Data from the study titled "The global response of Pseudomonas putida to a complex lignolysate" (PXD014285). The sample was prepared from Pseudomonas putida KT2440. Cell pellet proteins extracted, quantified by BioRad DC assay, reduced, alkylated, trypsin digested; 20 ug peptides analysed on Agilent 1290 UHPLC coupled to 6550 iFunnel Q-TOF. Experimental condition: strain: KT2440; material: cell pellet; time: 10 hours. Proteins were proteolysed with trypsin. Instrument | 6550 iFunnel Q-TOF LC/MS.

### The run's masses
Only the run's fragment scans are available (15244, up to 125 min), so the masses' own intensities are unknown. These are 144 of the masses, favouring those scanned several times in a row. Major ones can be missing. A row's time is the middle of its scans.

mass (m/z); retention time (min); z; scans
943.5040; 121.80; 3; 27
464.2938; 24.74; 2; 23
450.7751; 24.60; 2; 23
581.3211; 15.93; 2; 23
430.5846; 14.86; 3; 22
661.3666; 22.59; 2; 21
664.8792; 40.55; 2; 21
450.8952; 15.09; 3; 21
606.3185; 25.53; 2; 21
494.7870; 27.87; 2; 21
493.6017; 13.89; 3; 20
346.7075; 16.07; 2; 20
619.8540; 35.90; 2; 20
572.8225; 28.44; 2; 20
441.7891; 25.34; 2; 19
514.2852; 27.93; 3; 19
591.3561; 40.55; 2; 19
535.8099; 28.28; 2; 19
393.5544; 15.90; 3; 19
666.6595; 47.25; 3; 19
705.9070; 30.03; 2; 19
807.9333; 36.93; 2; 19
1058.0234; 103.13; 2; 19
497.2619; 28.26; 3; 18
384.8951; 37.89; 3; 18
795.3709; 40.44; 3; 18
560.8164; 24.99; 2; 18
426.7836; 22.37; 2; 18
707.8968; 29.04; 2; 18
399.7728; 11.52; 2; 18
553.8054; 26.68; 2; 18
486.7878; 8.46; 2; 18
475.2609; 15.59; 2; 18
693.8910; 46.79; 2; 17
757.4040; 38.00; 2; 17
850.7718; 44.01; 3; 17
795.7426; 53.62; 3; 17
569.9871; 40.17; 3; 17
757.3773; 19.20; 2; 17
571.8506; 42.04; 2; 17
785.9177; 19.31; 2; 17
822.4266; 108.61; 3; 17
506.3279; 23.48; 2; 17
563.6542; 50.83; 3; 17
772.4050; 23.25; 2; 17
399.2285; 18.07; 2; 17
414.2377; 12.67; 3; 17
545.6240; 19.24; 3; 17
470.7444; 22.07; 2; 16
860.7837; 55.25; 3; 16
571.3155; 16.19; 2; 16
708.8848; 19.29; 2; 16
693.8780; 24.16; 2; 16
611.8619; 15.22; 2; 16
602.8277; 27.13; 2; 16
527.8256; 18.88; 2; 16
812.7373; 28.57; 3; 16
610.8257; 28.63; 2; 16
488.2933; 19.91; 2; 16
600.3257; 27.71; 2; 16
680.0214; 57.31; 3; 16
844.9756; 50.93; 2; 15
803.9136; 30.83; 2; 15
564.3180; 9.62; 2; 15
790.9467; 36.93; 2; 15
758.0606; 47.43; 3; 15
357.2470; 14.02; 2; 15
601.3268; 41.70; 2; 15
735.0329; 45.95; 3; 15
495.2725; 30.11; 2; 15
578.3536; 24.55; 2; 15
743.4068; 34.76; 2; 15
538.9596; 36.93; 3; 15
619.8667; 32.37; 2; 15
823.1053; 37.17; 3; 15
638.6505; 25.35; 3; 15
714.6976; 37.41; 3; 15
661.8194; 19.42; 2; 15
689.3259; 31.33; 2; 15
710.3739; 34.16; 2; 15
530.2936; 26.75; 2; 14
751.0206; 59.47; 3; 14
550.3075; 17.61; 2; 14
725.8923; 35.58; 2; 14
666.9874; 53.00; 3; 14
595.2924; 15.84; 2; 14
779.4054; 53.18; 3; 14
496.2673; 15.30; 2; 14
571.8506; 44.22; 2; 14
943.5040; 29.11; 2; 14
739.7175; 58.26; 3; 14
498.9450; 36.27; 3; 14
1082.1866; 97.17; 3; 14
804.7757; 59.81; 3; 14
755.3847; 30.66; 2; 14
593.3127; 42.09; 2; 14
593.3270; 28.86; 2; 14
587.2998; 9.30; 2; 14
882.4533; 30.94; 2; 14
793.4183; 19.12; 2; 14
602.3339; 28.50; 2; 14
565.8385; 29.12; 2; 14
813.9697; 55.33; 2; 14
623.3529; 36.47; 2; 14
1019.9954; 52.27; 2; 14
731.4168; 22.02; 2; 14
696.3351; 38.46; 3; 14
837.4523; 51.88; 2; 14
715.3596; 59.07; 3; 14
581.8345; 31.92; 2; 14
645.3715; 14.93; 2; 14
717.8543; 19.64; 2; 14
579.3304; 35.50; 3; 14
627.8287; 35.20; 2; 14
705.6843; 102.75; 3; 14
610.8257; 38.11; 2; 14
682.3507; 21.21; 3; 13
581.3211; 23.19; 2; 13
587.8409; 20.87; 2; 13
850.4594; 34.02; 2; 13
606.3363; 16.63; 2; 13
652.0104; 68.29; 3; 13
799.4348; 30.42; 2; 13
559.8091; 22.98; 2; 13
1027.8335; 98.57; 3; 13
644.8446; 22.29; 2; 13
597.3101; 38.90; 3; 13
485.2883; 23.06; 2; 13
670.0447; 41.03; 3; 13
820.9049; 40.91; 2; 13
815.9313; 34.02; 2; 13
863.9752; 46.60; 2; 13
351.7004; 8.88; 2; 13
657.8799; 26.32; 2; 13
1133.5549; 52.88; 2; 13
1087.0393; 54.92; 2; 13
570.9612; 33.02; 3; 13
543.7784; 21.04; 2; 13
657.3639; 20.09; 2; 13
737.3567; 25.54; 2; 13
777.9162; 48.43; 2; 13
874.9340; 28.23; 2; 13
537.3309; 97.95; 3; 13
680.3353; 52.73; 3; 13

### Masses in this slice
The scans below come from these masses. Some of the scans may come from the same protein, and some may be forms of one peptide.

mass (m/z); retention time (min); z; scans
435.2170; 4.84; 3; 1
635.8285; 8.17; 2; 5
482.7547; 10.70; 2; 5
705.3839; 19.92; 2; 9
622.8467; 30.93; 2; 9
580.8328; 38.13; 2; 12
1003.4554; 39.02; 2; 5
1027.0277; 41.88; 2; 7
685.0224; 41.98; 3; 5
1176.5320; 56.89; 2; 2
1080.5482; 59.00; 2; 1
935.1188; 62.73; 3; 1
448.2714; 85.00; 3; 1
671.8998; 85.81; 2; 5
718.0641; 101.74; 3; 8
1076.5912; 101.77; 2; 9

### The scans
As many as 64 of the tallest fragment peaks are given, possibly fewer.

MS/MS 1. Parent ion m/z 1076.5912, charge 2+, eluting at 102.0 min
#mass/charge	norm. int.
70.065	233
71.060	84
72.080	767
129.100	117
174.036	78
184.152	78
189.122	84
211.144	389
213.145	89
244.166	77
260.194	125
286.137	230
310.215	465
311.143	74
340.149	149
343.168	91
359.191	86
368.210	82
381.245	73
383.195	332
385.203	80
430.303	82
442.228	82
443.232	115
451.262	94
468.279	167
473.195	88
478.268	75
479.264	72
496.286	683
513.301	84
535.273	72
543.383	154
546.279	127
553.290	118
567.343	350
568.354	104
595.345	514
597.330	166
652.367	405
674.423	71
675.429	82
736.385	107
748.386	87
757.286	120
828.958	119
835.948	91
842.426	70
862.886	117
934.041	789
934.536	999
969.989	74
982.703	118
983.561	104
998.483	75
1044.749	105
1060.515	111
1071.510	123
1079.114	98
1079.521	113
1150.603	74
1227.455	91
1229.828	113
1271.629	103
Top candidate: ADVPIVGPVDSVLSEMLGILK
Conf.: very high
Source protein: Acetolactate synthase (ilvI, Q88DY8)
Fragment annotation: 70.065 (immonium P); 72.080 (immonium V); 211.144 (internal PI); 260.194 (y2); 286.137 (b3); 383.195 (b4); 430.303 (y4); 468.279 (a5); 478.268 (b5-H2O); 496.286 (b5); 543.383 (y5); 595.345 (b6); 652.367 (b7); 674.423 (y6); 828.958 (y16 2+); 934.041 (y18 2+); 934.536 (y18 2+ iso1); 983.561 (y19 2+)

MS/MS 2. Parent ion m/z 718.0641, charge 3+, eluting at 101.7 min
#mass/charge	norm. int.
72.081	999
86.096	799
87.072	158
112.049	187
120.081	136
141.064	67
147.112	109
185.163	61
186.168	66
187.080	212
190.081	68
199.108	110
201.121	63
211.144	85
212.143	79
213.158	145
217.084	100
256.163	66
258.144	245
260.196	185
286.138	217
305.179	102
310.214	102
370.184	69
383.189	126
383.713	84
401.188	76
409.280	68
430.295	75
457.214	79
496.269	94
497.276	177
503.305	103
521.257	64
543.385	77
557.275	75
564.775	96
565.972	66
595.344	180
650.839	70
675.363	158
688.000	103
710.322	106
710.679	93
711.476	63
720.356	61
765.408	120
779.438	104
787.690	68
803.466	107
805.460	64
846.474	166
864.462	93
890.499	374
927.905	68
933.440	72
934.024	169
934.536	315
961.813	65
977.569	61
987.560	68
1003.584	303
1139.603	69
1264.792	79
Same neutral mass as scan 1, at another charge and at about the same time. Recurring here: that scan's b3, b4, b6, y2, y4, y5 and y18 2+.
Top candidate: ADVPIVGPVDSVLSEMLGILK
Conf.: very high
Source protein: Acetolactate synthase (ilvI, Q88DY8)
Fragment annotation: 72.081 (immonium V); 86.096 (immonium L/I); 147.112 (y1); 185.163 (internal IV-CO); 201.121 (internal LS); 211.144 (internal PI); 213.158 (internal IV); 258.144 (a3); 260.196 (y2); 286.138 (b3); 310.214 (internal VPI); 383.189 (b4); 409.280 (internal VPIV); 430.295 (y4); 496.269 (b5); 543.385 (y5); 595.344 (b6); 779.438 (y15 2+); 803.466 (y7); 890.499 (y8); 934.024 (y18 2+); 1003.584 (y9)

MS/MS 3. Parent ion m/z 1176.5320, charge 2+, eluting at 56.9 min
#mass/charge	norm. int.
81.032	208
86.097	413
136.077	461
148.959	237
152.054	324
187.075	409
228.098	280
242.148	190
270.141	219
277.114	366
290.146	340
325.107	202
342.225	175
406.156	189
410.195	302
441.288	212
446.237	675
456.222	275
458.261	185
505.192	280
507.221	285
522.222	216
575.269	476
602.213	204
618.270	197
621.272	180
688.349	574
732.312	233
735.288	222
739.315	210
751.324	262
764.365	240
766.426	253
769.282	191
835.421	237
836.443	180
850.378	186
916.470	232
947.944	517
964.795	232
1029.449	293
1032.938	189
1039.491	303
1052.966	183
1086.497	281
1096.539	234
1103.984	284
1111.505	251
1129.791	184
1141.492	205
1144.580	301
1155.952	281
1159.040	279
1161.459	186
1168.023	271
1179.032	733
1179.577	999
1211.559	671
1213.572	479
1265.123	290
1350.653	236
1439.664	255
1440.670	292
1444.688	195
Top candidate: FEEGSSIYDIDFNFIEGVDR
Conf.: very high
Source protein: 4-hydroxyphenylpyruvate dioxygenase (hpd, Q88HC7)
Fragment annotation: 86.097 (immonium L/I); 136.077 (immonium Y); 277.114 (b2); 290.146 (y2); 406.156 (b3); 446.237 (y4); 575.269 (y5); 688.349 (y6); 732.312 (b7-H2O); 835.421 (y7); 1029.449 (y18-H2O 2+); 1096.539 (y9); 1141.492 (b10); 1168.023 (p-NH3 2+); 1211.559 (y10); 1439.664 (y12); 1440.670 (y12 iso1)

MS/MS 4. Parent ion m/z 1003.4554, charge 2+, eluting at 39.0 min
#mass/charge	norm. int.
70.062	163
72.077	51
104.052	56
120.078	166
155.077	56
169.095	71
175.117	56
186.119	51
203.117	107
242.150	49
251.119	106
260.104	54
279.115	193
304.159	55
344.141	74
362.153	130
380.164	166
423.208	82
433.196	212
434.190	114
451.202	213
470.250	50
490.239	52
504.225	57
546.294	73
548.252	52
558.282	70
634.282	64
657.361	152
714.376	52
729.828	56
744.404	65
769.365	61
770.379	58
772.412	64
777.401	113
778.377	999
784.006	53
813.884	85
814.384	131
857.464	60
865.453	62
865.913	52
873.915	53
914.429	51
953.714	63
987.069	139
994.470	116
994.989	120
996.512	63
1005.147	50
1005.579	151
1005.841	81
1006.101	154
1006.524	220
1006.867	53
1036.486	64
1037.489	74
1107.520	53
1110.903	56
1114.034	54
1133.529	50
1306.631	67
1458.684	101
Top candidate: FMTAPPQTYYEMLEER
Conf.: high
Source protein: 4-hydroxyphenylpyruvate dioxygenase (hpd, Q88HC7)
Fragment annotation: 104.052 (immonium M); 120.078 (immonium F); 175.117 (y1); 251.119 (a2); 279.115 (b2); 304.159 (y2); 362.153 (b3-H2O); 380.164 (b3); 423.208 (a4); 433.196 (y3); 451.202 (b4); 546.294 (y4); 548.252 (b5); 729.828 (y11 2+); 769.365 (y12-H2O 2+); 813.884 (y13 2+); 814.384 (y13 2+ iso1); 1037.489 (b9); 1458.684 (y11)

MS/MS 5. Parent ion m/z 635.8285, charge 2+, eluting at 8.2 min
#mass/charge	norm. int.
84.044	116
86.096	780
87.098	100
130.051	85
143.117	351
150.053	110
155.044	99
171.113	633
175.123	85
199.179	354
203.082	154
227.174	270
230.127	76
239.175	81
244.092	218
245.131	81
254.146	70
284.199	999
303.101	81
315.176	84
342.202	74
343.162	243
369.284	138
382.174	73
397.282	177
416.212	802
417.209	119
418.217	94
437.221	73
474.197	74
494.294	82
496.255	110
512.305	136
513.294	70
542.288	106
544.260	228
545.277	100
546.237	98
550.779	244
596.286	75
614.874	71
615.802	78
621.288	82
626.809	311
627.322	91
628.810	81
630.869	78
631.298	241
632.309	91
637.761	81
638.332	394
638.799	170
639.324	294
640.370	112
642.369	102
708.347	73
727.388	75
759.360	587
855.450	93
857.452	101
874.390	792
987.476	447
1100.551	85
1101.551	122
Top candidate: GILLDGASQPGDK
Conf.: very high
Source protein: 4-hydroxyphenylpyruvate dioxygenase (hpd, Q88HC7)
Fragment annotation: 84.044 (immonium Q-NH3); 86.096 (immonium L/I); 87.098 (immonium L/I iso1); 143.117 (a2); 171.113 (b2); 199.179 (internal IL-CO); 227.174 (internal IL); 244.092 (internal DGA); 284.199 (b3); 342.202 (internal LLD); 343.162 (y7-NH3 2+); 369.284 (a4); 397.282 (b4); 416.212 (y4); 494.294 (b5-H2O); 512.305 (b5); 550.779 (y11 2+); 627.322 (p-NH3 2+); 631.298 (y6); 640.370 (b7); 727.388 (b8); 759.360 (y8); 855.450 (b9); 874.390 (y9); 987.476 (y10); 1100.551 (y11)

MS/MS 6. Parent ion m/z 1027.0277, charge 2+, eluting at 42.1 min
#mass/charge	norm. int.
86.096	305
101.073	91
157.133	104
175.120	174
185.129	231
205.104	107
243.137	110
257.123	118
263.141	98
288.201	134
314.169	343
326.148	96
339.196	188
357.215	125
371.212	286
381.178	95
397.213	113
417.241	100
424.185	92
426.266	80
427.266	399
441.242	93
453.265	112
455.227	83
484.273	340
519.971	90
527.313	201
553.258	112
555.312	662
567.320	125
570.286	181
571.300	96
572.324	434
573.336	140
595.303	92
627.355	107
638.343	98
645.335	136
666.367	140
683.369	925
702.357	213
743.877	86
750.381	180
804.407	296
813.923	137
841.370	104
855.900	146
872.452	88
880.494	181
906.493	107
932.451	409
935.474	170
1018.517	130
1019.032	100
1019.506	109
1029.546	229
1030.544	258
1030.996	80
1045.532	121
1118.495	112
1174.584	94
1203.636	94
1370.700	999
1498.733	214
Top candidate: ALELGAQPVEIETGPMELR
Conf.: very high
Source protein: 4-hydroxyphenylpyruvate dioxygenase (hpd, Q88HC7)
Fragment annotation: 86.096 (immonium L/I); 157.133 (a2); 175.120 (y1); 185.129 (b2); 257.123 (internal GAQ); 288.201 (y2); 314.169 (b3); 417.241 (y3); 484.273 (b5); 527.313 (a6); 555.312 (b6); 645.335 (y5); 683.369 (b7); 702.357 (y6); 813.923 (y15 2+); 932.451 (y8); 1018.517 (p-NH3 2+); 1045.532 (y9); 1174.584 (y10); 1370.700 (y12); 1498.733 (y13)

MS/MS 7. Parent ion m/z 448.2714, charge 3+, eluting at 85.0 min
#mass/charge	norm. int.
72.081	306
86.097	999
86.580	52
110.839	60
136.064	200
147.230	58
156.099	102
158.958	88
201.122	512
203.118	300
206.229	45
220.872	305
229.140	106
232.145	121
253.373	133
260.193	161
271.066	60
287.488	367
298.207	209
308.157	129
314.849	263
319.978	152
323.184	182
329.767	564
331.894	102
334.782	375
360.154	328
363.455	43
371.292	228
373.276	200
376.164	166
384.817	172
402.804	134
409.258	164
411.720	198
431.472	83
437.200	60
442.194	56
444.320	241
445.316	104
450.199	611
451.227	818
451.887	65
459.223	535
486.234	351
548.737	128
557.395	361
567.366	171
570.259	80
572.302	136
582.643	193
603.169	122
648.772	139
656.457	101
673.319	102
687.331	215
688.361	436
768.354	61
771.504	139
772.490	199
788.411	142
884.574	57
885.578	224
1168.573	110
Top candidate: DLMVLDVLALIK
Conf.: very high
Source protein: Succinate dehydrogenase iron-sulfur subunit (sdhB, Q88FA8)
Fragment annotation: 72.081 (immonium V); 86.097 (immonium L/I); 201.122 (a2); 260.193 (y2); 298.207 (internal LAL); 360.154 (b3); 373.276 (y3); 444.320 (y4); 459.223 (b4); 557.395 (y5); 572.302 (b5); 656.457 (y6); 687.331 (b6); 771.504 (y7); 884.574 (y8)

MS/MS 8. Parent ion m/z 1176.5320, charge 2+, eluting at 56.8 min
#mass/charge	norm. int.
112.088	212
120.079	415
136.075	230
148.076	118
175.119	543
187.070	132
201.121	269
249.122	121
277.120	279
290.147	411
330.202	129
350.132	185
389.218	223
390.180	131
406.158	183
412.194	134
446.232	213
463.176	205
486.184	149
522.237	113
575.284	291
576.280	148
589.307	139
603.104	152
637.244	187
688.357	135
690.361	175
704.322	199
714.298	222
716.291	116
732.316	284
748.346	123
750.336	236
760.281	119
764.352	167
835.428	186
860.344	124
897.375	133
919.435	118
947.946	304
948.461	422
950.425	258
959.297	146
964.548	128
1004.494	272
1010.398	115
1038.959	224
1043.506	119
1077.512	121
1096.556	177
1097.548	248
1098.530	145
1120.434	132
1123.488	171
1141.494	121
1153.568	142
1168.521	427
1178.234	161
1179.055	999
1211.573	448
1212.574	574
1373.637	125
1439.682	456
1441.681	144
The same precursor as scan 3 and at about the same time. The peaks in common include scan 3's b10, y2, y4, y6, y7, y9, y10 and y12.
Top candidate: FEEGSSIYDIDFNFIEGVDR
Conf.: very high
Source protein: 4-hydroxyphenylpyruvate dioxygenase (hpd, Q88HC7)
Fragment annotation: 112.088 (immonium R-NH3); 120.079 (immonium F); 136.075 (immonium Y); 175.119 (y1); 249.122 (a2); 277.120 (b2); 290.147 (y2); 389.218 (y3); 406.158 (b3); 446.232 (y4); 463.176 (b4); 575.284 (y5); 637.244 (b6); 688.357 (y6); 732.316 (b7-H2O); 750.336 (b7); 835.428 (y7); 1010.398 (b9-H2O); 1096.556 (y9); 1123.488 (b10-H2O); 1141.494 (b10); 1211.573 (y10); 1212.574 (y10 iso1); 1439.682 (y12)

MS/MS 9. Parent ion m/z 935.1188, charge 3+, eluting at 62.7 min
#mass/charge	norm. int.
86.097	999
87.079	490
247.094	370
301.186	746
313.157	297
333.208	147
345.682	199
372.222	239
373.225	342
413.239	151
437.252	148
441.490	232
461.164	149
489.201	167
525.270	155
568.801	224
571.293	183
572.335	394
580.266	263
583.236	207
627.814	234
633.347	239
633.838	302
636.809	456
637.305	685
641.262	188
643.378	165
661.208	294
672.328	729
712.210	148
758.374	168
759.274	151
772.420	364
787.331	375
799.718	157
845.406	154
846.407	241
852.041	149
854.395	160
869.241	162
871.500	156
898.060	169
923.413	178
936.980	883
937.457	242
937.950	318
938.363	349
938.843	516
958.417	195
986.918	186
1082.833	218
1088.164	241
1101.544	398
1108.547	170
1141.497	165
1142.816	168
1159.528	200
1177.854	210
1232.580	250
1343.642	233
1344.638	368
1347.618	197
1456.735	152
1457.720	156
Top candidate: LPGQEPSFSDTLALDMDDVEASLAGPK
Conf.: high
Source protein: Aconitate hydratase (acnA-I, Q88L24)
Fragment annotation: 86.097 (immonium L/I); 301.186 (y3); 372.222 (y4); 413.239 (internal LALD); 525.270 (b5); 572.335 (y6); 643.378 (y7); 772.420 (y8); 871.500 (y9); 1101.544 (y11); 1141.497 (b11-H2O); 1159.528 (b11); 1232.580 (y12); 1343.642 (b13); 1344.638 (b13 iso1); 1347.618 (y13); 1456.735 (b14)

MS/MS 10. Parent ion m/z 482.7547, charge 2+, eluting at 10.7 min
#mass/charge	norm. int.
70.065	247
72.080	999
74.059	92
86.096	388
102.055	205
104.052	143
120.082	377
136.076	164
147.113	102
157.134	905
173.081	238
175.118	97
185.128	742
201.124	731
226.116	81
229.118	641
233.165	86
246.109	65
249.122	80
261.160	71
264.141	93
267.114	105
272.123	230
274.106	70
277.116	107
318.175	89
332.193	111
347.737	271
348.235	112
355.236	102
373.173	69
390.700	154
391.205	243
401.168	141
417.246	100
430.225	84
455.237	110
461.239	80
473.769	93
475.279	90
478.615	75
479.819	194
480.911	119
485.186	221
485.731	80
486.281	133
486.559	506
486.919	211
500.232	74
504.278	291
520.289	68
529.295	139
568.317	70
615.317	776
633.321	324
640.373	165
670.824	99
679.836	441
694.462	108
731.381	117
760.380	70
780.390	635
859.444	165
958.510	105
Top candidate: ALFESIER
Conf.: very high
Source protein: 4-hydroxyphenylpyruvate dioxygenase (hpd, Q88HC7)
Fragment annotation: 86.096 (immonium L/I); 102.055 (immonium E); 120.082 (immonium F); 157.134 (a2); 175.118 (y1); 185.128 (b2); 332.193 (b3); 390.700 (y6 2+); 417.246 (y3); 461.239 (b4); 504.278 (y4); 633.321 (y5); 780.390 (y6)

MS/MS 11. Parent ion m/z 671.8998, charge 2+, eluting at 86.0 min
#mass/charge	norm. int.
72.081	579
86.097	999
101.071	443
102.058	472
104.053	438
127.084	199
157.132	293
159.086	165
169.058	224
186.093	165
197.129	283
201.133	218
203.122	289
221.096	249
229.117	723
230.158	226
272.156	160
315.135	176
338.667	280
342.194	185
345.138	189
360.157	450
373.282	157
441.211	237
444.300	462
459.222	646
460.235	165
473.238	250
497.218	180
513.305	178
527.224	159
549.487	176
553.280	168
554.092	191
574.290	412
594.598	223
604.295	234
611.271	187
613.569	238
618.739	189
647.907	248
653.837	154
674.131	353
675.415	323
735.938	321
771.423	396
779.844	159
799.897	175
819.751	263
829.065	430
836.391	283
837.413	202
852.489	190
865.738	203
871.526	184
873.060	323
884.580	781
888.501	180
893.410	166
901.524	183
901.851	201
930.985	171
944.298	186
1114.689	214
Same neutral mass as scan 7, at another charge. Recurring here: that scan's b3, b4, y3 and y8.
Top candidate: DLMVLDVLALIK
Conf.: high
Source protein: Succinate dehydrogenase iron-sulfur subunit (sdhB, Q88FA8)
Fragment annotation: 72.081 (immonium V); 86.097 (immonium L/I); 104.053 (immonium M); 229.117 (b2); 360.157 (b3); 373.282 (y3); 441.211 (b4-H2O); 459.222 (b4); 884.580 (y8); 1114.689 (y10)

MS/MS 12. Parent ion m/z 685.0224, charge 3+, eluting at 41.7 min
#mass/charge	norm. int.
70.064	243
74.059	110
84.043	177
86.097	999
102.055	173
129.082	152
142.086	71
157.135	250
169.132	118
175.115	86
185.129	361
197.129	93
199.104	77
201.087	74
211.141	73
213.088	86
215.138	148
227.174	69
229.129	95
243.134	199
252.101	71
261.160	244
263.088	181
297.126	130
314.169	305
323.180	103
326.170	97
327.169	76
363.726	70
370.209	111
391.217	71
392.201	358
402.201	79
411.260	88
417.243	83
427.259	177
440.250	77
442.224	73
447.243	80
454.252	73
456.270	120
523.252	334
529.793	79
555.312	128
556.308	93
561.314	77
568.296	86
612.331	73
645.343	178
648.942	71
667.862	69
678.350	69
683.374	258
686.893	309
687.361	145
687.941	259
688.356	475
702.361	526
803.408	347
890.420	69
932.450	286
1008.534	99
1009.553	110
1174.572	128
Same neutral mass as scan 6, at another charge and at about the same time. The peaks in common include scan 6's b3, b6, b7, y3, y5, y6, y8 and y10.
Top candidate: ALELGAQPVEIETGPMELR
Conf.: very high
Source protein: 4-hydroxyphenylpyruvate dioxygenase (hpd, Q88HC7)
Fragment annotation: 70.064 (immonium P); 74.059 (immonium T); 84.043 (immonium E-H2O); 86.097 (immonium L/I); 102.055 (immonium E); 157.135 (a2); 169.132 (internal PV-CO); 185.129 (b2); 197.129 (internal PV); 215.138 (internal LE-CO); 243.134 (internal LE); 314.169 (b3); 326.170 (internal PVE); 370.209 (internal LGAQ); 402.201 (y7 2+); 417.243 (y3); 427.259 (b4); 555.312 (b6); 568.296 (internal PVEIE); 645.343 (y5); 683.374 (b7); 702.361 (y6); 803.408 (y7); 932.450 (y8); 1008.534 (b10); 1174.572 (y10)

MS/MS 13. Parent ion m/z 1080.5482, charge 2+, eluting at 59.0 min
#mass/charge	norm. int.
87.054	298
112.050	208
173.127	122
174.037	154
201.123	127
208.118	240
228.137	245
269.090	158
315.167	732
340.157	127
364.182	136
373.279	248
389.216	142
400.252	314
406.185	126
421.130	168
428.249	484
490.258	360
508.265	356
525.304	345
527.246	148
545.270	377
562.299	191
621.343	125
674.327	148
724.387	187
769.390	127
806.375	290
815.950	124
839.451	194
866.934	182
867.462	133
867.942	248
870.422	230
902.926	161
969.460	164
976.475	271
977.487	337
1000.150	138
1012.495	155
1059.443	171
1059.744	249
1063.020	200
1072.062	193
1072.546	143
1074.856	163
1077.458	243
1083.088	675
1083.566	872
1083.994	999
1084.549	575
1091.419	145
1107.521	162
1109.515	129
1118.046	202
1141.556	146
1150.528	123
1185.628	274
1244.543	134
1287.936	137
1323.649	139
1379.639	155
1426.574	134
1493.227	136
Top candidate: SLNLPVTNTLMGLGGFPGTDR
Conf.: high
Source protein: Acetolactate synthase (ilvI, Q88DY8)
Fragment annotation: 87.054 (immonium N); 173.127 (a2); 201.123 (b2); 315.167 (b3); 400.252 (a4); 428.249 (b4); 525.304 (b5); 545.270 (y5); 674.327 (y6-H2O); 806.375 (y8); 839.451 (b8); 866.934 (y17 2+); 976.475 (y10); 1072.062 (p-NH3 2+); 1107.521 (y11)

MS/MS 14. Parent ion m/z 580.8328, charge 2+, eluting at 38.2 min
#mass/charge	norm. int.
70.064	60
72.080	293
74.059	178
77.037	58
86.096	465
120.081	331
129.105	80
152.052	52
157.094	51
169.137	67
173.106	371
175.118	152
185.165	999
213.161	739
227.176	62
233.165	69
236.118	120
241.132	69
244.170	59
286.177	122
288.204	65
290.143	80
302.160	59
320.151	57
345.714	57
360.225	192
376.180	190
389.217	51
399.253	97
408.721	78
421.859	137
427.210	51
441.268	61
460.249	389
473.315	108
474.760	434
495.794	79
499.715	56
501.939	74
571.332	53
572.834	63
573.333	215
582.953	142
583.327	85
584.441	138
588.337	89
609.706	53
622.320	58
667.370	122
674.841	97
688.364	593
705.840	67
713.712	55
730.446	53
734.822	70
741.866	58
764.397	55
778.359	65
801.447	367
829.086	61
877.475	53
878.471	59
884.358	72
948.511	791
Top candidate: LVFIDIAVDR
Conf.: very high
Source protein: Acetolactate synthase (ilvI, Q88DY8)
Fragment annotation: 72.080 (immonium V); 86.096 (immonium L/I); 120.081 (immonium F); 175.118 (y1); 185.165 (a2); 213.161 (b2); 290.143 (y2); 360.225 (b3); 389.217 (y3); 460.249 (y4); 473.315 (b4); 474.760 (y8 2+); 573.333 (y5); 588.337 (b5); 688.364 (y6); 801.447 (y7); 948.511 (y8)

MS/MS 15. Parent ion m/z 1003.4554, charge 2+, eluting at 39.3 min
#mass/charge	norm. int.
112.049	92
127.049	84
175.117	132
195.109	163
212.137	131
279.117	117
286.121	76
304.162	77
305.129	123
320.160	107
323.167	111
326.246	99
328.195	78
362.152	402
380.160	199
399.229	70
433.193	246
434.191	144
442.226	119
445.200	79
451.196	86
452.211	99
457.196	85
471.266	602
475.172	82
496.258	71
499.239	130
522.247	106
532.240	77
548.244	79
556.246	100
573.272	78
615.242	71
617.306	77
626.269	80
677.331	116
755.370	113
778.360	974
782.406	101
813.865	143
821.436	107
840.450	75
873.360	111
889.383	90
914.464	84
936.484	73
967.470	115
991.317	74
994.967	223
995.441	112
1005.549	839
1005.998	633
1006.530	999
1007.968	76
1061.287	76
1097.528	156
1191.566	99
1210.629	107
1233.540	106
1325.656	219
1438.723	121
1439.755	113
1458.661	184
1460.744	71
Same precursor as scan 4 and at about the same time. The peaks in common include scan 4's b2, b3, b4, b5, y1, y2, y11 and y13 2+.
Top candidate: FMTAPPQTYYEMLEER
Conf.: high
Source protein: 4-hydroxyphenylpyruvate dioxygenase (hpd, Q88HC7)
Fragment annotation: 175.117 (y1); 279.117 (b2); 304.162 (y2); 362.152 (b3-H2O); 380.160 (b3); 433.193 (b4-H2O); 451.196 (b4); 548.244 (b5); 677.331 (y5); 778.360 (y12 2+); 813.865 (y13 2+); 1233.540 (y9); 1458.661 (y11)

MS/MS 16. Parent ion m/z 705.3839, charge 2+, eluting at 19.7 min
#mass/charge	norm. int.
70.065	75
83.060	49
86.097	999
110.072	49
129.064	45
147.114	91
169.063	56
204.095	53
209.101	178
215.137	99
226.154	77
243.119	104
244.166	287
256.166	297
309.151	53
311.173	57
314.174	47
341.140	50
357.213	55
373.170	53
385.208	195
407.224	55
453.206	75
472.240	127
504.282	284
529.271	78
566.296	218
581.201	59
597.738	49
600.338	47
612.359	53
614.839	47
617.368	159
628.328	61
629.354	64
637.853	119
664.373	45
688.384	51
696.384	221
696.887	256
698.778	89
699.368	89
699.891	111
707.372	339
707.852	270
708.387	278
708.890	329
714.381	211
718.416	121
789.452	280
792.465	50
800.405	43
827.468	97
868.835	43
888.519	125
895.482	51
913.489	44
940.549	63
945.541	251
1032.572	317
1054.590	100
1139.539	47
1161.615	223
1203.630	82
Top candidate: QGGINLILNNEPK
Conf.: very high
Source protein: 4-hydroxyphenylpyruvate dioxygenase (hpd, Q88HC7)
Fragment annotation: 70.065 (immonium P); 86.097 (immonium L/I); 147.114 (y1); 169.063 (b2-NH3); 226.154 (y2-H2O); 244.166 (y2); 453.206 (b5-NH3); 566.296 (b6-NH3); 696.384 (p-H2O 2+); 696.887 (p-NH3 2+); 714.381 (y6); 792.465 (b8-NH3); 827.468 (y7); 940.549 (y8); 1054.590 (y9)

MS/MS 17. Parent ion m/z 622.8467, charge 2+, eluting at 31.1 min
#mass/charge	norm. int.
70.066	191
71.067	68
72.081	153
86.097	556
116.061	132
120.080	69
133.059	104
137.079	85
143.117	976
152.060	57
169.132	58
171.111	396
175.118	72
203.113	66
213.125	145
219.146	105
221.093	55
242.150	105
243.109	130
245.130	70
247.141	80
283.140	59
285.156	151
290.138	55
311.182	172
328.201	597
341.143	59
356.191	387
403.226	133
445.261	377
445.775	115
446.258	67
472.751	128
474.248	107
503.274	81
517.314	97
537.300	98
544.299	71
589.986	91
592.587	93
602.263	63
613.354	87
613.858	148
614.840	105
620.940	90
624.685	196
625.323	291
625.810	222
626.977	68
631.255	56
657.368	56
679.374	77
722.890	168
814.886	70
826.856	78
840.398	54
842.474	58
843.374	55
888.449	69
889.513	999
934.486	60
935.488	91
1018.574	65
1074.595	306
Top candidate: GIGGAPLYLIDR
Conf.: very high
Source protein: 4-hydroxyphenylpyruvate dioxygenase (hpd, Q88HC7)
Fragment annotation: 70.066 (immonium P); 86.097 (immonium L/I); 143.117 (a2); 171.111 (b2); 175.118 (y1); 283.140 (internal GGAP); 285.156 (b4); 356.191 (b5); 403.226 (y3); 445.261 (y7 2+); 613.858 (p-H2O 2+); 679.374 (y5); 842.474 (b9); 889.513 (y7); 1074.595 (y10)

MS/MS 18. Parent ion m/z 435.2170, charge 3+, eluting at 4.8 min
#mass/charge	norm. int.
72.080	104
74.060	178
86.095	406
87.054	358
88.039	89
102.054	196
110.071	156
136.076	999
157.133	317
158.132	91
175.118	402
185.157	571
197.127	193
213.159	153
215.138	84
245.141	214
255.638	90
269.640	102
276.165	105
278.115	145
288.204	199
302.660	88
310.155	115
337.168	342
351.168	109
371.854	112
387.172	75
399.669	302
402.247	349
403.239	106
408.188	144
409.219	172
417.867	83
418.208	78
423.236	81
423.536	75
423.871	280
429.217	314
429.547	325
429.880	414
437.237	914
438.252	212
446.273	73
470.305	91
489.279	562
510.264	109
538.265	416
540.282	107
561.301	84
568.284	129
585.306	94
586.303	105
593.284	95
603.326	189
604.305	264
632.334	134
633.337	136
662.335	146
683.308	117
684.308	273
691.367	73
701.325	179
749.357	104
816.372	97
Top candidate: no peptide assigned

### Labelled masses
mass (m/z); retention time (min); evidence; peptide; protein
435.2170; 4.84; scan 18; unlabelled; -
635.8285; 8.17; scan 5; GILLDGASQPGDK; hpd
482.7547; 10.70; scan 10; ALFESIER; hpd
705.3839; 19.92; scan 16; QGGINLILNNEPK; hpd
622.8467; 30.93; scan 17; GIGGAPLYLIDR; hpd
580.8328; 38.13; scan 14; LVFIDIAVDR; ilvI
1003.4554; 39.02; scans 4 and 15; FMTAPPQTYYEMLEER; hpd
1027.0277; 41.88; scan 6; ALELGAQPVEIETGPMELR; hpd
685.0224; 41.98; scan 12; ALELGAQPVEIETGPMELR; hpd
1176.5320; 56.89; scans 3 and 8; FEEGSSIYDIDFNFIEGVDR; hpd
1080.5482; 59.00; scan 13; SLNLPVTNTLMGLGGFPGTDR; ilvI
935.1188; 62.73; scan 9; LPGQEPSFSDTLALDMDDVEASLAGPK; acnA-I
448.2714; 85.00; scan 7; DLMVLDVLALIK; sdhB
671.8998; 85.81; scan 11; DLMVLDVLALIK; sdhB
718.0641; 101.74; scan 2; ADVPIVGPVDSVLSEMLGILK; ilvI
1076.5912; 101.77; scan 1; ADVPIVGPVDSVLSEMLGILK; ilvI

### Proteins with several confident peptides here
- Scans 1, 2, 13 and 14: 3 peptides of Acetolactate synthase (ilvI, Q88DY8). These scans cover residues 232-252, 316-336 and 540-549 of its 574 residues.
- Scans 3, 4, 5, 6, 8, 10, 12, 15, 16 and 17: 7 peptides of 4-hydroxyphenylpyruvate dioxygenase (hpd, Q88HC7). These scans cover residues 52-64, 95-113, 119-150, 263-278, 293-305 and 340-347 of its 358 residues.